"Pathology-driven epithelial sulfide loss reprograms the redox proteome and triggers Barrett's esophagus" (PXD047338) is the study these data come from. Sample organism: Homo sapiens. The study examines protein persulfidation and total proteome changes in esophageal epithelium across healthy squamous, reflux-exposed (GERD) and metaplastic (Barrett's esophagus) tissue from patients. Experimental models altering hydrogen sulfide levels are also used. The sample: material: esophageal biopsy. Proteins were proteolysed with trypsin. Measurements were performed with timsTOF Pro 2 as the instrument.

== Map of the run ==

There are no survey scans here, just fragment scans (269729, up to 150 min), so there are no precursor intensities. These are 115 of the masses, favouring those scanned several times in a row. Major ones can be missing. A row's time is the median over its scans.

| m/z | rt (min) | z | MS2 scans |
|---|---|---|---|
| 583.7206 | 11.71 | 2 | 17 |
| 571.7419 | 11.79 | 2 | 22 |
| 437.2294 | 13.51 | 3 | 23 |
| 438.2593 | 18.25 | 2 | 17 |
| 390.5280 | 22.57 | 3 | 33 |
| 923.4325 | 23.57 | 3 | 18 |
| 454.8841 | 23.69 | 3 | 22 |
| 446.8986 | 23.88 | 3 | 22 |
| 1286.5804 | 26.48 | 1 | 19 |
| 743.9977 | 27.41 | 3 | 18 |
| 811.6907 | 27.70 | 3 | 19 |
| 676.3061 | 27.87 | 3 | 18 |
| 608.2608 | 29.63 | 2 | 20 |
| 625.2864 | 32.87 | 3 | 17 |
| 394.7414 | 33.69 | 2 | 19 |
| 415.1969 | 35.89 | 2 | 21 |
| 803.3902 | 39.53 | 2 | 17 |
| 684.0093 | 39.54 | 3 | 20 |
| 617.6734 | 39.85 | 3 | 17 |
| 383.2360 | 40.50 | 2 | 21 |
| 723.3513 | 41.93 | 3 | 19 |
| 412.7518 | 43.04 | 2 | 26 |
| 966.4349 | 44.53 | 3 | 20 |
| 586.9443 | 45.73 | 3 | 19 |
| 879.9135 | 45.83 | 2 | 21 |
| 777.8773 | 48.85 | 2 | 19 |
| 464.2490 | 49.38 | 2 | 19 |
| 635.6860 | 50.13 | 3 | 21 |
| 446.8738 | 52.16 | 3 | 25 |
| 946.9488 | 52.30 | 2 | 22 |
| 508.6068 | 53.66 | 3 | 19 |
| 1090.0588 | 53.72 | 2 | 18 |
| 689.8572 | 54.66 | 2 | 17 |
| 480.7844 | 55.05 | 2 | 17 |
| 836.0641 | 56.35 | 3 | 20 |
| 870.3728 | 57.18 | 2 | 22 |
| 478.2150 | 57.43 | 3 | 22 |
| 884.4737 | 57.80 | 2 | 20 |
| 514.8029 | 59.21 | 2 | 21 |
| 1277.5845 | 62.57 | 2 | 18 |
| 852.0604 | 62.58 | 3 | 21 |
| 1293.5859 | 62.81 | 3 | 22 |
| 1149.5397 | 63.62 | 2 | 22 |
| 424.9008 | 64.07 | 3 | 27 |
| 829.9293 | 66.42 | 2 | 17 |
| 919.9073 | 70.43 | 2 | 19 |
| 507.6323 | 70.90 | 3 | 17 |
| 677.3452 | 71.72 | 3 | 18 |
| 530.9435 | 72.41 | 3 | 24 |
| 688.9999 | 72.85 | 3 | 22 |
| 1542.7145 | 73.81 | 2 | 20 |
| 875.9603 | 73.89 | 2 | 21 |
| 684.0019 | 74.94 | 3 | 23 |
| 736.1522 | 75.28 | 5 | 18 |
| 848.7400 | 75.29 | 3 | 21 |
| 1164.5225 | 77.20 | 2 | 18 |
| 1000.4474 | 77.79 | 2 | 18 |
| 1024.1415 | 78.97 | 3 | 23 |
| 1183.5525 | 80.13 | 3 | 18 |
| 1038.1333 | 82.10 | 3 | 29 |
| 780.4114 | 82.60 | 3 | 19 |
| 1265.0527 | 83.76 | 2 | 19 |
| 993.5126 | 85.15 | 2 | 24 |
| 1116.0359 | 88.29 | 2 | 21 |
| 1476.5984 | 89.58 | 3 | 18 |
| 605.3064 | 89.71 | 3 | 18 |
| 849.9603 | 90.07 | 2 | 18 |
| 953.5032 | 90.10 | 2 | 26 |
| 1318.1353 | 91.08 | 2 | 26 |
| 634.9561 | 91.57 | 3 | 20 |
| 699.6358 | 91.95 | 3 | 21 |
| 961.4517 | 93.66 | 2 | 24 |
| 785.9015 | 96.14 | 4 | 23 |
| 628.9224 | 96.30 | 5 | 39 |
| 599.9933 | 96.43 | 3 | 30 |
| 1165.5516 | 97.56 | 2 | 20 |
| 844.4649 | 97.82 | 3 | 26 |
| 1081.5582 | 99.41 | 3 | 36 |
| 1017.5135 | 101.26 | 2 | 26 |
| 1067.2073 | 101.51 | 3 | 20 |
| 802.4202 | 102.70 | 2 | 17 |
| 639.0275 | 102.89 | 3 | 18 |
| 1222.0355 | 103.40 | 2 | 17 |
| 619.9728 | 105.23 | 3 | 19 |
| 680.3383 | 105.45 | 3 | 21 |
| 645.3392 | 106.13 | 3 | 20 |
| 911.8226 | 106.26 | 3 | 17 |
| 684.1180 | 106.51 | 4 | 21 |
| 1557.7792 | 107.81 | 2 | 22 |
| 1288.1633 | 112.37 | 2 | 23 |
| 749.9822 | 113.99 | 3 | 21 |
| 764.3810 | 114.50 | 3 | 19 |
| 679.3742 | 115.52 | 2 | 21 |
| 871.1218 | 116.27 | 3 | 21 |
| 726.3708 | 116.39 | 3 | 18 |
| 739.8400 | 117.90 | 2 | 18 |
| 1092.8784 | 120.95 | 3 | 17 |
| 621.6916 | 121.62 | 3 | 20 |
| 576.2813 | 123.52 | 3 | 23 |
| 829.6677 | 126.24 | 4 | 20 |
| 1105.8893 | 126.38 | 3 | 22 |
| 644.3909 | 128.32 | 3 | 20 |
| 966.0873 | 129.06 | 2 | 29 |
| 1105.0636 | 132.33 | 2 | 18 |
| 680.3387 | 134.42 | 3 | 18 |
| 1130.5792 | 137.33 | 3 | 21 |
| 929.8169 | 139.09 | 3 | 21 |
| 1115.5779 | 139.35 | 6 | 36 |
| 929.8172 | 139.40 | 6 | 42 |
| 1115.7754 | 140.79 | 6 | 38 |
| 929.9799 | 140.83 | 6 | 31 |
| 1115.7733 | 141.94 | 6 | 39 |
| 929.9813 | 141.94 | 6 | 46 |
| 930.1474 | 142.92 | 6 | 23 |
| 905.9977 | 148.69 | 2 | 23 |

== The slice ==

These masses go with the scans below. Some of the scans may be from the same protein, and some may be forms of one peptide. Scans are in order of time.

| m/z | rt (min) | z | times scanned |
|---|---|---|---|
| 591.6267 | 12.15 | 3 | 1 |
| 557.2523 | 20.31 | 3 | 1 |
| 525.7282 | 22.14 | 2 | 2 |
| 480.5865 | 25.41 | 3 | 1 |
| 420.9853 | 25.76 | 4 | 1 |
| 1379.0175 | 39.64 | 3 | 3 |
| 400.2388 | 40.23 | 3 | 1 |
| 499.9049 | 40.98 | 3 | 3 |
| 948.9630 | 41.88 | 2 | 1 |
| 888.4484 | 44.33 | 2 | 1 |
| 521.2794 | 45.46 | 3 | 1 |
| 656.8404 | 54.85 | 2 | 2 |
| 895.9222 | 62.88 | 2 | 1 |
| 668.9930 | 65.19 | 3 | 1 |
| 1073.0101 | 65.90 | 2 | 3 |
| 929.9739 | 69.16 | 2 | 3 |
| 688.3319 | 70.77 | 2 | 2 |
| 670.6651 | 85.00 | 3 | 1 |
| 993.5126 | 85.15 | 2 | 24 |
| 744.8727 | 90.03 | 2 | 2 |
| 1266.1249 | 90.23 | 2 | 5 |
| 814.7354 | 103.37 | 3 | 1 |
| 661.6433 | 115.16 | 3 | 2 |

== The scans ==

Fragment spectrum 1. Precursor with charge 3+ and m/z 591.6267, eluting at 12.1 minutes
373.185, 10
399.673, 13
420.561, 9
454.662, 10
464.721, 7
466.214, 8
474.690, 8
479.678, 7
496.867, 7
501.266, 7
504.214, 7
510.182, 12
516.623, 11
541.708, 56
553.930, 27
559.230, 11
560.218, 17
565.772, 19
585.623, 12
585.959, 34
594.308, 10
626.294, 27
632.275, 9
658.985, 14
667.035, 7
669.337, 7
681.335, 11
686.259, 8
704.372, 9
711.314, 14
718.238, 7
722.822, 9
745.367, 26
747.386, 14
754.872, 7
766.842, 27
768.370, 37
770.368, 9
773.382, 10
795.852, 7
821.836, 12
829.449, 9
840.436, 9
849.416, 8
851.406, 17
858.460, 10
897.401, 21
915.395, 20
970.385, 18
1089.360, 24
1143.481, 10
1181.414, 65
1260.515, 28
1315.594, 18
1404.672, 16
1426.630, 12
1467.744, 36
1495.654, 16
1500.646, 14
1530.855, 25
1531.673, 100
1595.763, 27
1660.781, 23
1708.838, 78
Peptide call: LKSEGETIM(ox)SSSM(ox)GKR
Confidence in the match: 90%
Protein: Coatomer subunit delta (ARCN1, P48444)
Peaks accounted for: 373.185 is b7(2+), 553.930 is y15(3+), 585.623 is p-18(3+), 594.308 is y5, 681.335 is y6, 704.372 is y7-64, 722.822 is y13(2+), 745.367 is b7, 768.370 is y7, 840.436 is b8-18, 851.406 is y8-64, 858.460 is b8, 897.401 is y8-18, 915.395 is y8, 1315.594 is y12, 1426.630 is y13-18, 1531.673 is y14, 1595.763 is y15-64

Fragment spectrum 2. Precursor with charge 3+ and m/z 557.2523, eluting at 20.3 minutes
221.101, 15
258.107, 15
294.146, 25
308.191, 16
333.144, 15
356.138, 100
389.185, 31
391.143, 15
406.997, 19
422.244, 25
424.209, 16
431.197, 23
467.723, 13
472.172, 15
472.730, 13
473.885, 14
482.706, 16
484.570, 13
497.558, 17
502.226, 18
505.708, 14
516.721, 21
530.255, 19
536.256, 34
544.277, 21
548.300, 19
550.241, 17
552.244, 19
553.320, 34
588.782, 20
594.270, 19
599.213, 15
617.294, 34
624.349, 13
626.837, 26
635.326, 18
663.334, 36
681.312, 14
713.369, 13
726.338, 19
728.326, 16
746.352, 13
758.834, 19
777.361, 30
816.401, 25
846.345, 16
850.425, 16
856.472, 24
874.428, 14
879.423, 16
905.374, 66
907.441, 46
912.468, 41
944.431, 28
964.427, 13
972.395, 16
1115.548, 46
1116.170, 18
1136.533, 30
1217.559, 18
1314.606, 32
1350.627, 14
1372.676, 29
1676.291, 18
Peptide call: unidentified

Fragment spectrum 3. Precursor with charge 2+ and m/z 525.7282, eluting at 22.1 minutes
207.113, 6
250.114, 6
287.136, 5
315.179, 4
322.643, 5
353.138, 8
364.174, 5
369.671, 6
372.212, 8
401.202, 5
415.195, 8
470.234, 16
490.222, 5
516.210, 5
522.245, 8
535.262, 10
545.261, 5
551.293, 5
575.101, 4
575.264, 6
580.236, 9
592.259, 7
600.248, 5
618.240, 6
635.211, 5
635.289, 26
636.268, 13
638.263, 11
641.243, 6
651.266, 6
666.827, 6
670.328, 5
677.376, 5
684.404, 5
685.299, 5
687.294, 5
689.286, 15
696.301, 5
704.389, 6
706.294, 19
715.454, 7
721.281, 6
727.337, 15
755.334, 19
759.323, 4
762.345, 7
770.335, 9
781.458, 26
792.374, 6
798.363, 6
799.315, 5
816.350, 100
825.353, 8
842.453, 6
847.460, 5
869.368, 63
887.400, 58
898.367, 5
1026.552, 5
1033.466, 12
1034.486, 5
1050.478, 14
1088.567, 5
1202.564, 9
Peptide call: YAGKDGYNY
Confidence in the match: 99%
Protein: Protein S100-A11 (S100A11, P31949)
Peaks accounted for: 207.113 is a2, 516.210 is y4, 727.337 is a7, 755.334 is b7, 759.323 is y6, 799.315 is y7-17, 816.350 is y7, 869.368 is b8, 887.400 is y8

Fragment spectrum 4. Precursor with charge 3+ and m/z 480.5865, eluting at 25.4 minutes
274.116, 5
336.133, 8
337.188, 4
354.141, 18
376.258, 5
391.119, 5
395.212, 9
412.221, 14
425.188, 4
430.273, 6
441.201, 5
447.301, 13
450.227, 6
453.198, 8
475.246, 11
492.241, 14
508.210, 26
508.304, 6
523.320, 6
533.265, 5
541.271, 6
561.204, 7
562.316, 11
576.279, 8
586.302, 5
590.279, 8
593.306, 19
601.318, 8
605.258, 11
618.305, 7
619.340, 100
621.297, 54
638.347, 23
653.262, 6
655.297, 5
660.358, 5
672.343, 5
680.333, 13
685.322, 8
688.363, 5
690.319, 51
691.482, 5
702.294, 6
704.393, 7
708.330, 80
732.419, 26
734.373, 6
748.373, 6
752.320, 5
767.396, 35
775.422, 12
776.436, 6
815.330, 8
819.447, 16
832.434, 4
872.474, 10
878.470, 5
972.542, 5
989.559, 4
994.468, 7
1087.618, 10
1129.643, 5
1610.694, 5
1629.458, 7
Peptide call: SEHPGLSIGDTAKK
Confidence in the match: 99%
Protein: High mobility group protein B2 (HMGB2, P26583)
Peaks accounted for: 336.133 is b3-18, 354.141 is b3, 430.273 is y4-17, 447.301 is y4, 508.210 is b5, 562.316 is y5, 593.306 is a6, 619.340 is y6, 621.297 is b6, 680.333 is a7, 690.319 is b7-18, 708.330 is b7, 732.419 is y7, 819.447 is y8, 972.542 is y10-17, 989.559 is y10

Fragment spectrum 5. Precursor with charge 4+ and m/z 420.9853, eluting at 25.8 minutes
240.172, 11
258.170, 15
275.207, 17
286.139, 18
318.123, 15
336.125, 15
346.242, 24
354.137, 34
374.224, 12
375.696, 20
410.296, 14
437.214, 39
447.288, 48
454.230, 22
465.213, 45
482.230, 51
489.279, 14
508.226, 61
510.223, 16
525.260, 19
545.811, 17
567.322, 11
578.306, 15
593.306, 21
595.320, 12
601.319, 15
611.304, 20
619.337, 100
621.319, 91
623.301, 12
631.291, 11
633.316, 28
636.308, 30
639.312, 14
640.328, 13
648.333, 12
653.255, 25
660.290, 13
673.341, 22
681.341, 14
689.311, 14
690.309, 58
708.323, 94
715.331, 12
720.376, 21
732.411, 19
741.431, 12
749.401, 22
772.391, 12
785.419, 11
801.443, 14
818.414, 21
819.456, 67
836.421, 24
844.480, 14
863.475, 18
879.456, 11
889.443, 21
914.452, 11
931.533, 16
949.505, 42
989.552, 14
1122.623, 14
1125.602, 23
Relative to scan 4, the neutral mass is about 241.17 Da heavier. Recurring here: that scan's y6, y7, y8 and y10. Moved by the same mass: scan 4's b3 to 595.320 (b5 here), b5 to 749.401 (b7 here), b7 to 949.505 (b9 here).
Peptide call: IKSEHPGLSIGDTAKK
Confidence in the match: 99%
Protein: High mobility group protein B2 (HMGB2, P26583)
Peaks accounted for: 275.207 is y2, 286.139 is IGD internal, 346.242 is y3, 354.137 is SEH internal, 447.288 is y4, 482.230 is KSEH internal, 567.322 is a5, 595.320 is b5, 601.319 is y6-18, 619.337 is y6, 720.376 is y14(2+), 732.411 is y7, 749.401 is b7, 801.443 is y8-18, 819.456 is y8, 844.480 is b8-18, 949.505 is b9, 989.552 is y10

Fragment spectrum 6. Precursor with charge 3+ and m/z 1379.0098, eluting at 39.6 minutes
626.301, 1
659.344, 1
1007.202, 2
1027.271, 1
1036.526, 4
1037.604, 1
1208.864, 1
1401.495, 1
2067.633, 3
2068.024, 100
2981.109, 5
Peptide call: IGEFLSNQQPYPQFMATVVYKVFQTLHSTGQSSM(ox)VR
Confidence in the match: 25%
Could also be: IGEFLSNQQPYPQFM(ox)ATVVYKVFQTLHSTGQSSMVR (prob. 25%)
The peaks do not settle the modification site.
Protein: Huntingtin (HTT, P42858), if the peptide is right
Fragments explained for the first candidate: 659.344 is y6-64, 2068.024 is p(2+)

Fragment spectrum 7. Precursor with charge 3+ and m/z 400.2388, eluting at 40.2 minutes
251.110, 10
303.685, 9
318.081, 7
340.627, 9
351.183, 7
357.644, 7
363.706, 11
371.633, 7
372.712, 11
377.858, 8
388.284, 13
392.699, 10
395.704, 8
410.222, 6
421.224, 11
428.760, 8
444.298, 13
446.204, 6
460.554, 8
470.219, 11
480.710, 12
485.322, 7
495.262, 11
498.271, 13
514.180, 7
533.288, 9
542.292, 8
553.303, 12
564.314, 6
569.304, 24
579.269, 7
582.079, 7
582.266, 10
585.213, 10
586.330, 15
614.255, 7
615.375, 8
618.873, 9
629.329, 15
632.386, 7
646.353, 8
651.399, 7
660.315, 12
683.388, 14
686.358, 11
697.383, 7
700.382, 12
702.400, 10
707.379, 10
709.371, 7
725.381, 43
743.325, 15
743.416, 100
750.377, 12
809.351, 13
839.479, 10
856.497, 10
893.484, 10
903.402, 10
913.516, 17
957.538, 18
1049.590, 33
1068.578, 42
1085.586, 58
Peptide call: IQTLPSDLRR
Confidence in the match: 90%
Protein: E3 ubiquitin-protein ligase HUWE1 (HUWE1, Q7Z6Z7)
Peaks accounted for: 428.760 is y7(2+), 444.298 is y3, 542.292 is y4-17, 629.329 is y5-17, 646.353 is y5, 743.416 is y6, 839.479 is y7-17, 856.497 is y7, 957.538 is y8, 1068.578 is y9-17, 1085.586 is y9

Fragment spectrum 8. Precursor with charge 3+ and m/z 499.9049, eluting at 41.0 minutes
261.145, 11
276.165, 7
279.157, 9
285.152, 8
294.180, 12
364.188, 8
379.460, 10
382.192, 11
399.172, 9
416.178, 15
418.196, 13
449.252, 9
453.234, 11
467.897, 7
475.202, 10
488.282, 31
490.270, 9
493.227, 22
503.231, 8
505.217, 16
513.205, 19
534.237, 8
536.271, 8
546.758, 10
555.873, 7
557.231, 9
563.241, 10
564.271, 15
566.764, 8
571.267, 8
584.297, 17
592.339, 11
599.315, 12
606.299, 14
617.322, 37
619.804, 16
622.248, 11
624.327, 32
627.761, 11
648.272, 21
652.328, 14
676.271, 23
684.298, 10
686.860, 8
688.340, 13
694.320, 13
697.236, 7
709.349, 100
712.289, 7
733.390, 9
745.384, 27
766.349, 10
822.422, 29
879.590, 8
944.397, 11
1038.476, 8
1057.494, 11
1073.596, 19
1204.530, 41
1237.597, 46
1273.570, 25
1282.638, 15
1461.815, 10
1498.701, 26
Peptide call: M(ox)LHDYIGDKDFK
Confidence in the match: 99%
Protein: Puromycin-sensitive aminopeptidase (NPEPPS, P55786) (or a close relative)
Peaks accounted for: 294.180 is y2, 416.178 is GDKD internal, 513.205 is b4, 652.328 is y5, 676.271 is b5, 709.349 is y6, 822.422 is y7, 1204.530 is b10, 1237.597 is y10

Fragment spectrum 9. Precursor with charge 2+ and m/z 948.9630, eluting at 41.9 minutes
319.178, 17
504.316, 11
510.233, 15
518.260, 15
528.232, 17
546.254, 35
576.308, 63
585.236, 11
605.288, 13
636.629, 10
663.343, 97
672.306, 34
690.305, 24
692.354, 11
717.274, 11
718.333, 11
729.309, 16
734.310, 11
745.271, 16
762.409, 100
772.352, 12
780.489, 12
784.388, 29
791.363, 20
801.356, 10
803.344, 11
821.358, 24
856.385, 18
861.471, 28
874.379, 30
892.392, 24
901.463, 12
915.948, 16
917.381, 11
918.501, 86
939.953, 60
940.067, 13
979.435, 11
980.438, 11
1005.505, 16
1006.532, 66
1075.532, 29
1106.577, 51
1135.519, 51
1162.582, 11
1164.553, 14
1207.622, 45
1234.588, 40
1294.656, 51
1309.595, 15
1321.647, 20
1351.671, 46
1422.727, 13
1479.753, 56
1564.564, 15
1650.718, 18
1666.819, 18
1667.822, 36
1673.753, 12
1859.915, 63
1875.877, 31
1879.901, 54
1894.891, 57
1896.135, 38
Peptide call: SAATSGAGSTTSGVVSGSLGSR
Confidence in the match: 99%
Protein: E3 ubiquitin-protein ligase HUWE1 (HUWE1, Q7Z6Z7)
Peaks accounted for: 319.178 is y3, 518.260 is a7, 528.232 is b7-18, 546.254 is b7, 576.308 is y6, 663.343 is y7, 672.306 is b9-18, 690.305 is b9, 762.409 is y8, 791.363 is b10, 861.471 is y9, 874.379 is b11-18, 892.392 is b11, 901.463 is y10-17, 918.501 is y10, 939.953 is p-18(2+), 979.435 is b12, 980.438 is b12 iso1, 1106.577 is y12, 1135.519 is b14, 1207.622 is y13, 1234.588 is b15, 1294.656 is y14, 1321.647 is b16, 1351.671 is y15, 1422.727 is y16, 1479.753 is y17, 1667.822 is y19

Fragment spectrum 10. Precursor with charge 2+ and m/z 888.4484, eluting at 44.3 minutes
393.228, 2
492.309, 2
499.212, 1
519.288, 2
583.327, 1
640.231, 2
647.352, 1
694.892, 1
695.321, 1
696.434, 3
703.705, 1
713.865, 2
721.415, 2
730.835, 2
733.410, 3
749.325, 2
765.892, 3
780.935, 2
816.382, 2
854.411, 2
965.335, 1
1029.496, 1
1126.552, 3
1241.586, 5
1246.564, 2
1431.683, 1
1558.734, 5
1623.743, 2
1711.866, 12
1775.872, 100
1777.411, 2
Peptide call: RVHVTQEDFEM(ox)AVAK
Confidence in the match: 90%
Protein: 26S proteasome regulatory subunit 8 (PSMC5, P62195)
Peaks accounted for: 393.228 is b3, 492.309 is b4, 721.415 is b6, 1241.586 is b10, 1558.734 is b13, 1775.872 is p

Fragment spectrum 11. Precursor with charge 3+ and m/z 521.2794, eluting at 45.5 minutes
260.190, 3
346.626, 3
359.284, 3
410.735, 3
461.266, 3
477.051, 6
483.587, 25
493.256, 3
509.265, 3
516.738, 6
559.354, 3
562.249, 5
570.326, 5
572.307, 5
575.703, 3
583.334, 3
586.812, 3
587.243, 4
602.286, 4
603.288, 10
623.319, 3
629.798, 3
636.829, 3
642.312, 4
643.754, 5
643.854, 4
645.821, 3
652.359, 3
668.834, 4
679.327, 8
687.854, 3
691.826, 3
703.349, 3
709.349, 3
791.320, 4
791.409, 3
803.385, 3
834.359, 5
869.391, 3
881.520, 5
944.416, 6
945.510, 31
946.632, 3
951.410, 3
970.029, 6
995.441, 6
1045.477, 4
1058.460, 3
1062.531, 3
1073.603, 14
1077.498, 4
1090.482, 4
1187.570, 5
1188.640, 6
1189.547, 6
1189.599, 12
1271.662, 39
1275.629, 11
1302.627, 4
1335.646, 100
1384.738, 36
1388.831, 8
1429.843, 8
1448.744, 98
Peptide call: ILM(ox)DKPEM(ox)NVVLK
Confidence in the match: 99%
Protein: Puromycin-sensitive aminopeptidase (NPEPPS, P55786)
Peaks accounted for: 483.587 is y12(3+), 587.243 is PEM(ox)NV internal, 602.286 is b10(2+), 945.510 is y8, 1073.603 is y9, 1188.640 is y10, 1271.662 is y11-64, 1302.627 is b11, 1335.646 is y11, 1384.738 is y12-64, 1448.744 is y12

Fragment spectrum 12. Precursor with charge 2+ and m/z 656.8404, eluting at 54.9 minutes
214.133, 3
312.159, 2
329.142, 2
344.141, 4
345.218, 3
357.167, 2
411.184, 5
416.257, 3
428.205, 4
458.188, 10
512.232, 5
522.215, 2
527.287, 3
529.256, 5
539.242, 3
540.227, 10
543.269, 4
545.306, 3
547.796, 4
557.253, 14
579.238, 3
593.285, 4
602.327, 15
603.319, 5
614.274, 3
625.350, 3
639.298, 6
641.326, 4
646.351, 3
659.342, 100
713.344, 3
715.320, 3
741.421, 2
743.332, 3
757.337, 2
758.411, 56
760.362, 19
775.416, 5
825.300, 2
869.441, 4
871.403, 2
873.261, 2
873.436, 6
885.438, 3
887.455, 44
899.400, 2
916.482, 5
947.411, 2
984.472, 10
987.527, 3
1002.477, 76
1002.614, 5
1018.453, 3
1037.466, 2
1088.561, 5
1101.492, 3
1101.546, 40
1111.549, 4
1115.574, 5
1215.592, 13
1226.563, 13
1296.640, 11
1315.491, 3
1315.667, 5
Peptide call: unknown
Several fragments fit a peptide of similar m/z: VNVDEVGGEALGR/2 at m/z 657.84, with 545.306 is y5, 557.253 is b5, 602.327 is y6, 713.344 is b7, 758.411 is y8, 887.455 is y9, 1101.546 is y11, 1215.592 is y12

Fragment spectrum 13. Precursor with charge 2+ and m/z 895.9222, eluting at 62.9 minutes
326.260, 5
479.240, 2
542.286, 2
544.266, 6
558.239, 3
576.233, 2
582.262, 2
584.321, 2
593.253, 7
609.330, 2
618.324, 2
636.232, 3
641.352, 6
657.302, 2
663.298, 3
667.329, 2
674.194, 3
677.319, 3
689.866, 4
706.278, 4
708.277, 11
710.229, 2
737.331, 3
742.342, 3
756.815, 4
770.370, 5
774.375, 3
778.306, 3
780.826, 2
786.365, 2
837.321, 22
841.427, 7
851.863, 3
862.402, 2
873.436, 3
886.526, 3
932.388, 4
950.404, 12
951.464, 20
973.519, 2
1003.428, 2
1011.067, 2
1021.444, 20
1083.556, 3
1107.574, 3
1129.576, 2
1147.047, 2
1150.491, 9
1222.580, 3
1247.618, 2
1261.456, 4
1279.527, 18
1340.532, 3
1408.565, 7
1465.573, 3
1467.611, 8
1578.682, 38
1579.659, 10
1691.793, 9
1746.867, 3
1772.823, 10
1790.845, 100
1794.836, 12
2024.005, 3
Peptide call: VLLGEEEALEDDSESR
Confidence in the match: 99%
Protein: Huntingtin (HTT, P42858)
Peaks accounted for: 576.233 is y5-17, 593.253 is y5, 641.352 is b6, 708.277 is y6, 780.826 is y14-18(2+), 837.321 is y7, 841.427 is b8, 932.388 is y8-18, 950.404 is y8, 1003.428 is y9-18, 1021.444 is y9, 1083.556 is b10, 1150.491 is y10, 1279.527 is y11, 1408.565 is y12, 1465.573 is y13, 1578.682 is y14

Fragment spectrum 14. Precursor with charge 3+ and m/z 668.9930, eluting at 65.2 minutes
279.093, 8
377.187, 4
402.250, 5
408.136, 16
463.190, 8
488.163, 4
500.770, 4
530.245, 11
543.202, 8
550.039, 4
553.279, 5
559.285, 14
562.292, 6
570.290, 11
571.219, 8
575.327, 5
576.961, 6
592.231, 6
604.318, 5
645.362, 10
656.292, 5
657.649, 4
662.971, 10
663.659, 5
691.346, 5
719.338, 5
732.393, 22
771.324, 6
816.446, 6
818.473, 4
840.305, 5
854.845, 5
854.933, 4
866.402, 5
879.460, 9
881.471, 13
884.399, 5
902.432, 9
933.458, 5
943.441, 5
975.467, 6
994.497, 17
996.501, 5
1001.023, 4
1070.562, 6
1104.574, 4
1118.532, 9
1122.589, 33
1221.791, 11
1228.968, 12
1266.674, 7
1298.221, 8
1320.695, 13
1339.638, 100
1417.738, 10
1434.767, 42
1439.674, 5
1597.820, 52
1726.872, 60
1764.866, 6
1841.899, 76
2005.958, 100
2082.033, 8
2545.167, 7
Peptide call: YDEYVNVKDFSDKINR
Confidence in the match: 99%
Protein: Programmed cell death 6-interacting protein (PDCD6IP, Q8WUM4)
Peaks accounted for: 279.093 is b2, 402.250 is y3, 408.136 is b3, 553.279 is y9-17(2+), 645.362 is y5, 732.393 is y6, 854.933 is y14-18(2+), 879.460 is y7, 994.497 is y8, 1104.574 is y9-18, 1122.589 is y9, 1417.738 is y12-17, 1434.767 is y12, 1597.820 is y13, 1726.872 is y14, 1841.899 is y15

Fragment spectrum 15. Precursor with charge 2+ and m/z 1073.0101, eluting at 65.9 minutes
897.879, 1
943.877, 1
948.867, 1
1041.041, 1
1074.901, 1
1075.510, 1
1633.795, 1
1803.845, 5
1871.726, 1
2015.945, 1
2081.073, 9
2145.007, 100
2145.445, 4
Peptide call: (ac)-ALDGPEQM(ox)ELEEGKAGSGLR
Confidence in the match: 60%
Protein: 26S proteasome regulatory subunit 8 (PSMC5, P62195), if the peptide is right
Peaks accounted for: 1803.845 is y17, 2145.007 is p

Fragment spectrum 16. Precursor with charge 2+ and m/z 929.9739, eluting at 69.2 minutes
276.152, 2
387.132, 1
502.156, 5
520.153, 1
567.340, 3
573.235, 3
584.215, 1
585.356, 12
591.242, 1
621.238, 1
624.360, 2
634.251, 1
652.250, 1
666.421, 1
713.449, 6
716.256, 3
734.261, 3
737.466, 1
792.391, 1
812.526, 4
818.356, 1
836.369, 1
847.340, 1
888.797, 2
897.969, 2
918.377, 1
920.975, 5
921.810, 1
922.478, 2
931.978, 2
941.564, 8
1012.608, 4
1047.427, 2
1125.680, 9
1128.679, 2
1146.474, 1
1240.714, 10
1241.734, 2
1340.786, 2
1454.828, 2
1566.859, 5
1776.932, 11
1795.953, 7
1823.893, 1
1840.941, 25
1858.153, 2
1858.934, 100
Peptide call: EM(ox)QDVDLAEVKPLVEK
Confidence in the match: 99%
Protein: Protein NDRG1 (NDRG1, Q92597)
Peaks accounted for: 276.152 is y2, 387.132 is b3-18, 502.156 is b4-18, 567.340 is y5-18, 585.356 is y5, 713.449 is y6, 716.256 is b6-18, 734.261 is b6, 792.391 is b14(2+), 812.526 is y7, 847.340 is b7, 897.969 is p-64(2+), 918.377 is b8, 920.975 is p-18(2+), 941.564 is y8, 1012.608 is y9, 1047.427 is b9, 1125.680 is y10, 1146.474 is b10, 1240.714 is y11, 1454.828 is y13, 1858.934 is p

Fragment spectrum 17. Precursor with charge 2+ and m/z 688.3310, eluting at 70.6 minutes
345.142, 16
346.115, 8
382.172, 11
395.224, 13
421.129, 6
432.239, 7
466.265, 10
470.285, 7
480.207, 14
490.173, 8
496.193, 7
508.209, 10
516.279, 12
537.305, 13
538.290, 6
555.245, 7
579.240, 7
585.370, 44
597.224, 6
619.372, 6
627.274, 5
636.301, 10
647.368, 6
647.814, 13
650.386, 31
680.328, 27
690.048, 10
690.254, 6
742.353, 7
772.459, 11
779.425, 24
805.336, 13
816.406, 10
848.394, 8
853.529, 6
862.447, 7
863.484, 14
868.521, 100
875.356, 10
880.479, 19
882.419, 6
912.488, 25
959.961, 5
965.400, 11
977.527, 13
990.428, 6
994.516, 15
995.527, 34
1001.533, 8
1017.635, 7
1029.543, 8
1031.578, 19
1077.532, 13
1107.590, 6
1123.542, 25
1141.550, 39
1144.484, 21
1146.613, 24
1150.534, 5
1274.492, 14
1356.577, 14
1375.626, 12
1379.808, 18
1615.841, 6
Peptide call: SFM(ox)NTELAAFTK
Confidence in the match: 99%
Protein: Protein S100-A11 (S100A11, P31949)
Peaks accounted for: 345.142 is NTE internal, 395.224 is y3, 466.265 is y4, 496.193 is b4, 537.305 is y5, 597.224 is b5, 636.301 is y11-17(2+), 650.386 is y6, 779.425 is y7, 880.479 is y8, 994.516 is y9, 1123.542 is y10-18, 1141.550 is y10

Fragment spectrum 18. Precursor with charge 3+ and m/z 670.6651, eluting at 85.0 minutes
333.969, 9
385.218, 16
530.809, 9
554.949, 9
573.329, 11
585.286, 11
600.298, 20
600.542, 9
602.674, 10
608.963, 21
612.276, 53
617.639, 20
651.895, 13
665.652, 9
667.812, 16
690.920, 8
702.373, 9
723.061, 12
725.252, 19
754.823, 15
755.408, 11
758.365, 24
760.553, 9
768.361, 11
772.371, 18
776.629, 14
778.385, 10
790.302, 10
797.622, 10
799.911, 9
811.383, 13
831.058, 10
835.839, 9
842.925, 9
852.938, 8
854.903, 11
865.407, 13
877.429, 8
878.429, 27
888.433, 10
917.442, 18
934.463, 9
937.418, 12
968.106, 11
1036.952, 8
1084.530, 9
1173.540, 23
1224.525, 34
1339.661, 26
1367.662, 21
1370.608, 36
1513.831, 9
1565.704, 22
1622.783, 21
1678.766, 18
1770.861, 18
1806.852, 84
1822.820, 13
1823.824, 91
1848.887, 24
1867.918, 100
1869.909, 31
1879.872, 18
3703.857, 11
Peptide call: AAPSVTLFPPSSEELQANK + an aluminium ion in place of three protons (+23.958 Da) (site open)
Confidence in the match: 40%
Protein: Immunoglobulin lambda constant 2 (IGLC2, P0DOY2) (or a close relative), if the peptide is right
Peaks accounted for: 573.329 is y5, 612.276 is y11(2+), 702.373 is y6, 877.429 is y16-17(2+), 934.463 is y17(2+), 1370.608 is y12, 1678.766 is b16, 1770.861 is y16, 1867.918 is y17

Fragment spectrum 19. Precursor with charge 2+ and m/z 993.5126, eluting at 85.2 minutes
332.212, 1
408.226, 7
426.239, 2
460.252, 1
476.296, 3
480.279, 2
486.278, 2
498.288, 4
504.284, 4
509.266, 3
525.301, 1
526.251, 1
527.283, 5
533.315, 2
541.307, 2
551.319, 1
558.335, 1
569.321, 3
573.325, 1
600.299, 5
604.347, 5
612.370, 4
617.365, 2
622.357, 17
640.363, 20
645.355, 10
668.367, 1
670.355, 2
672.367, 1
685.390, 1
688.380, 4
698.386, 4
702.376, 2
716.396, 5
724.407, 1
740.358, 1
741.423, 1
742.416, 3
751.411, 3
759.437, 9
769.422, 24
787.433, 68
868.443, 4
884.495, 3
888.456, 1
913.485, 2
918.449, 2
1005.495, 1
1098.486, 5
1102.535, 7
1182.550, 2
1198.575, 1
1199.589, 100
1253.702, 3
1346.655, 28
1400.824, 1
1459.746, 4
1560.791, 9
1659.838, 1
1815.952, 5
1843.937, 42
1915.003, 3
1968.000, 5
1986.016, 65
Peptide call: AAPSVTLFPPSSEELQANK
Confidence in the match: 99%
Protein: Immunoglobulin lambda constant 2 (IGLC2, P0DOY2) (or a close relative)
Peaks accounted for: 408.226 is b5-18, 426.239 is b5, 460.252 is y4, 498.288 is PSVTL internal, 509.266 is b6-18, 527.283 is b6, 573.325 is y5, 600.299 is y11(2+), 612.370 is a7, 622.357 is b7-18, 640.363 is b7, 702.376 is y6, 759.437 is a8, 769.422 is b8-18, 787.433 is b8, 884.495 is b9, 918.449 is y8, 1005.495 is y9, 1102.535 is y10, 1182.550 is y11-17, 1199.589 is y11, 1346.655 is y12, 1459.746 is y13, 1560.791 is y14, 1659.838 is y15, 1843.937 is y17, 1915.003 is y18, 1986.016 is p

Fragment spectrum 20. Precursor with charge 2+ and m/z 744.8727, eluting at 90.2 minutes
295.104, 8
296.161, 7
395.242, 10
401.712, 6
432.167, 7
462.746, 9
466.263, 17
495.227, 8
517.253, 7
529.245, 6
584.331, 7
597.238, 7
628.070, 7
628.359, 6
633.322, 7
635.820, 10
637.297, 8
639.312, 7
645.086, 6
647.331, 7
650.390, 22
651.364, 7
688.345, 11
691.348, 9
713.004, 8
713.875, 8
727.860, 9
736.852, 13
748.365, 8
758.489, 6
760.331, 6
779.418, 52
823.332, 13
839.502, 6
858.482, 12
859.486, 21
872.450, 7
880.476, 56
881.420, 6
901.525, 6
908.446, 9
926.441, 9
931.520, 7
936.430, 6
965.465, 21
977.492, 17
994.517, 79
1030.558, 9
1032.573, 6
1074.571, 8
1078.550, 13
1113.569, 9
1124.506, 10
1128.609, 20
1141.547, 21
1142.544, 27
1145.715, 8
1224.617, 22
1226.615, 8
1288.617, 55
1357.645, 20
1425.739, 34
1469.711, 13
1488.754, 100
Relative to scan 17, the neutral mass is about 113.08 Da heavier. Shared peaks include that scan's y4, y6, y7, y8, y9 and y10.
Peptide call: LSFM(ox)NTELAAFTK
Confidence in the match: 99%
Protein: Protein S100-A11 (S100A11, P31949)
Peaks accounted for: 466.263 is y4, 495.227 is b4, 635.820 is y11-18(2+), 650.390 is y6, 779.418 is y7, 880.476 is y8, 977.492 is y9-17, 994.517 is y9, 1141.547 is y10, 1142.544 is y10 iso1, 1224.617 is y11-64, 1288.617 is y11, 1357.645 is y12-18

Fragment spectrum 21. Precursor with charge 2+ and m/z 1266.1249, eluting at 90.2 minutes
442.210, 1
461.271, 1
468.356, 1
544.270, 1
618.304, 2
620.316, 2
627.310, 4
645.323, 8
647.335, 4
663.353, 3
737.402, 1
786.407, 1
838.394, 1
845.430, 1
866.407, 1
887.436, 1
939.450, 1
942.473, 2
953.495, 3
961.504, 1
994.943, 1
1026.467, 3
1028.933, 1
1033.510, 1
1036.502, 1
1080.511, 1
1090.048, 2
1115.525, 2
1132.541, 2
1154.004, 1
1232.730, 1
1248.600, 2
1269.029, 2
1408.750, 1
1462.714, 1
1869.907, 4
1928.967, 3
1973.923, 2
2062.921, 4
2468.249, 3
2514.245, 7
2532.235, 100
Peptide call: EFIATTPSITTETISTTM(ox)ENSLK
Confidence in the match: 60%
Protein: Band 4.1-like protein 1 (EPB41L1, Q9H4G0), if the peptide is right
Peaks accounted for: 461.271 is y4, 544.270 is b5-18, 645.323 is b6-18, 838.394 is y7, 939.450 is y8, 1026.467 is y9

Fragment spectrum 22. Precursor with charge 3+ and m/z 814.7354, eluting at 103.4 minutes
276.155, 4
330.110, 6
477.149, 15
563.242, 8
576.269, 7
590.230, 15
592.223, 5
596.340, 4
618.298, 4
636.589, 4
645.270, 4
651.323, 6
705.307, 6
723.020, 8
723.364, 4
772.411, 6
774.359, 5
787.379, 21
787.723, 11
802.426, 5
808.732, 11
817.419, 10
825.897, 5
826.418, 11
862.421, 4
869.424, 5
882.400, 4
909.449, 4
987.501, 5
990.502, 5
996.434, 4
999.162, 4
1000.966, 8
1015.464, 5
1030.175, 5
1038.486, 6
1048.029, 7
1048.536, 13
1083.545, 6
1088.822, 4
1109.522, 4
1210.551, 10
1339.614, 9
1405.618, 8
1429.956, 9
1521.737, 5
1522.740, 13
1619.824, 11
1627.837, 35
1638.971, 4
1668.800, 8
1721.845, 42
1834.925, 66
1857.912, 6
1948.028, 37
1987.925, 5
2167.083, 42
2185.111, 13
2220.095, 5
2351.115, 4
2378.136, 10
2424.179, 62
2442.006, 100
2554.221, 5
Peptide call: EM(ox)AM(ox)LIAQALQTINYGRDDEK
Confidence in the match: 90%
Protein: Inositol monophosphatase 2 (IMPA2, O14732)
Peaks accounted for: 276.155 is y2, 330.110 is b3-18, 477.149 is b4-18, 590.230 is b5-18, 774.359 is b7-18, 808.732 is p-18(3+), 825.897 is y14(2+), 882.400 is y7, 909.449 is y16-17(2+), 996.434 is y8, 1048.029 is y18(2+), 1048.536 is y18(2+) iso1, 1083.545 is y19(2+), 1109.522 is y9, 1210.551 is y10, 1522.740 is y13, 1721.845 is y15, 1834.925 is y16, 1948.028 is y17

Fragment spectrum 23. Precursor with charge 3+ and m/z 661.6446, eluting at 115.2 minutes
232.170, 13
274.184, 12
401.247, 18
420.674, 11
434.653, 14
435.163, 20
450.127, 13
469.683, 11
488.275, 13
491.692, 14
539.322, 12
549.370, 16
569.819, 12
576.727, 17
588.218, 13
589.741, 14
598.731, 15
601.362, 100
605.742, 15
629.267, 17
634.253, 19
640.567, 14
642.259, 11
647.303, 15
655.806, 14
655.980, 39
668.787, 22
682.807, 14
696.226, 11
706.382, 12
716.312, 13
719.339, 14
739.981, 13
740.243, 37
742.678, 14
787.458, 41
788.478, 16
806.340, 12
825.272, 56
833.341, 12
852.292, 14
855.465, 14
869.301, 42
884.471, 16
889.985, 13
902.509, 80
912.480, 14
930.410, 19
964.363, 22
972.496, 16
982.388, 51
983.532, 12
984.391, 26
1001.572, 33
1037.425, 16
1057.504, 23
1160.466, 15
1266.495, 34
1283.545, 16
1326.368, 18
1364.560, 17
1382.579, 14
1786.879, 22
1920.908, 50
Peptide call: GHYTEGAELVDSVLDVVR with an aluminium ion in place of three protons (+23.958 Da); the site is not settled
Confidence in the match: 90%
Protein: Tubulin beta-4B chain (TUBB4B, P68371) (or a close relative)
Peaks accounted for: 274.184 is y2, 488.275 is y4, 491.692 is b9(2+), 589.741 is b11-18(2+), 601.362 is y5, 642.259 is b12(2+), 655.980 is p-17(3+), 716.312 is b7, 787.458 is y7, 869.301 is b8, 884.471 is y8-18, 902.509 is y8, 964.363 is b9-18, 982.388 is b9, 1001.572 is y9, 1364.560 is b13-18, 1382.579 is b13

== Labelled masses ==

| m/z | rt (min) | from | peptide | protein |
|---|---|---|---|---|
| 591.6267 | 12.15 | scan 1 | LKSEGETIM(ox)SSSM(ox)GKR | ARCN1 |
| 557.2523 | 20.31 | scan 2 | unknown | - |
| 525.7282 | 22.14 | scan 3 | YAGKDGYNY | S100A11 |
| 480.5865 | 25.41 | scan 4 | SEHPGLSIGDTAKK | HMGB2 |
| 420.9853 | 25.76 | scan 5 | IKSEHPGLSIGDTAKK | HMGB2 |
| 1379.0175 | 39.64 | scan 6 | IGEFLSNQQPYPQFMATVVYKVFQTLHSTGQSSM(ox)VR (only a guess) | HTT, if the peptide is right |
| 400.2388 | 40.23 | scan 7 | IQTLPSDLRR | HUWE1 |
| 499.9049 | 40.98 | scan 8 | M(ox)LHDYIGDKDFK | NPEPPS (or a close relative) |
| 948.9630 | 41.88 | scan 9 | SAATSGAGSTTSGVVSGSLGSR | HUWE1 |
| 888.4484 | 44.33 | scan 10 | RVHVTQEDFEM(ox)AVAK | PSMC5 |
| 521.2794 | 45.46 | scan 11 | ILM(ox)DKPEM(ox)NVVLK | NPEPPS |
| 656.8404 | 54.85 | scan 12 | unknown | - |
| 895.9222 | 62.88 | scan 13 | VLLGEEEALEDDSESR | HTT |
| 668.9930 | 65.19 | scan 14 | YDEYVNVKDFSDKINR | PDCD6IP |
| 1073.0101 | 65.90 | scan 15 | (ac)-ALDGPEQM(ox)ELEEGKAGSGLR (uncertain) | PSMC5, if the peptide is right |
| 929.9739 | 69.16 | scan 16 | EM(ox)QDVDLAEVKPLVEK | NDRG1 |
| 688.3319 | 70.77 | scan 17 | SFM(ox)NTELAAFTK | S100A11 |
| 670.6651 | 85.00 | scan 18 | AAPSVTLFPPSSEELQANK + an aluminium ion in place of three protons (+23.958 Da) (site open) (only a guess) | IGLC2 (or a close relative), if the peptide is right |
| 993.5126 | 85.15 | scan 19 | AAPSVTLFPPSSEELQANK | IGLC2 (or a close relative) |
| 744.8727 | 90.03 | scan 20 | LSFM(ox)NTELAAFTK | S100A11 |
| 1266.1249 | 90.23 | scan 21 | EFIATTPSITTETISTTM(ox)ENSLK (uncertain) | EPB41L1, if the peptide is right |
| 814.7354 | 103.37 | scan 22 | EM(ox)AM(ox)LIAQALQTINYGRDDEK | IMPA2 |
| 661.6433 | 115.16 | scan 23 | GHYTEGAELVDSVLDVVR, carrying an aluminium ion in place of three protons (+23.958 Da) at an undetermined site | TUBB4B (or a close relative) |

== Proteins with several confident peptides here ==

- Scans 3, 17 and 20: 3 peptides of Protein S100-A11 (S100A11, P31949). These scans cover residues 24-32 and 40-52 of its 105 residues.
- Scans 4 and 5: 2 peptides of High mobility group protein B2 (HMGB2, P26583). These scans cover residues 113-128 of its 209 residues.
- Scans 7 and 9: 2 peptides of E3 ubiquitin-protein ligase HUWE1 (HUWE1, Q7Z6Z7). These scans cover residues 1844-1865 and 3062-3071 of its 4374 residues.
- Scans 8 and 11: 2 peptides of Puromycin-sensitive aminopeptidase (NPEPPS, P55786). These scans cover residues 447-458 and 559-571 of its 919 residues. 1 of the peptides could also come from a close relative.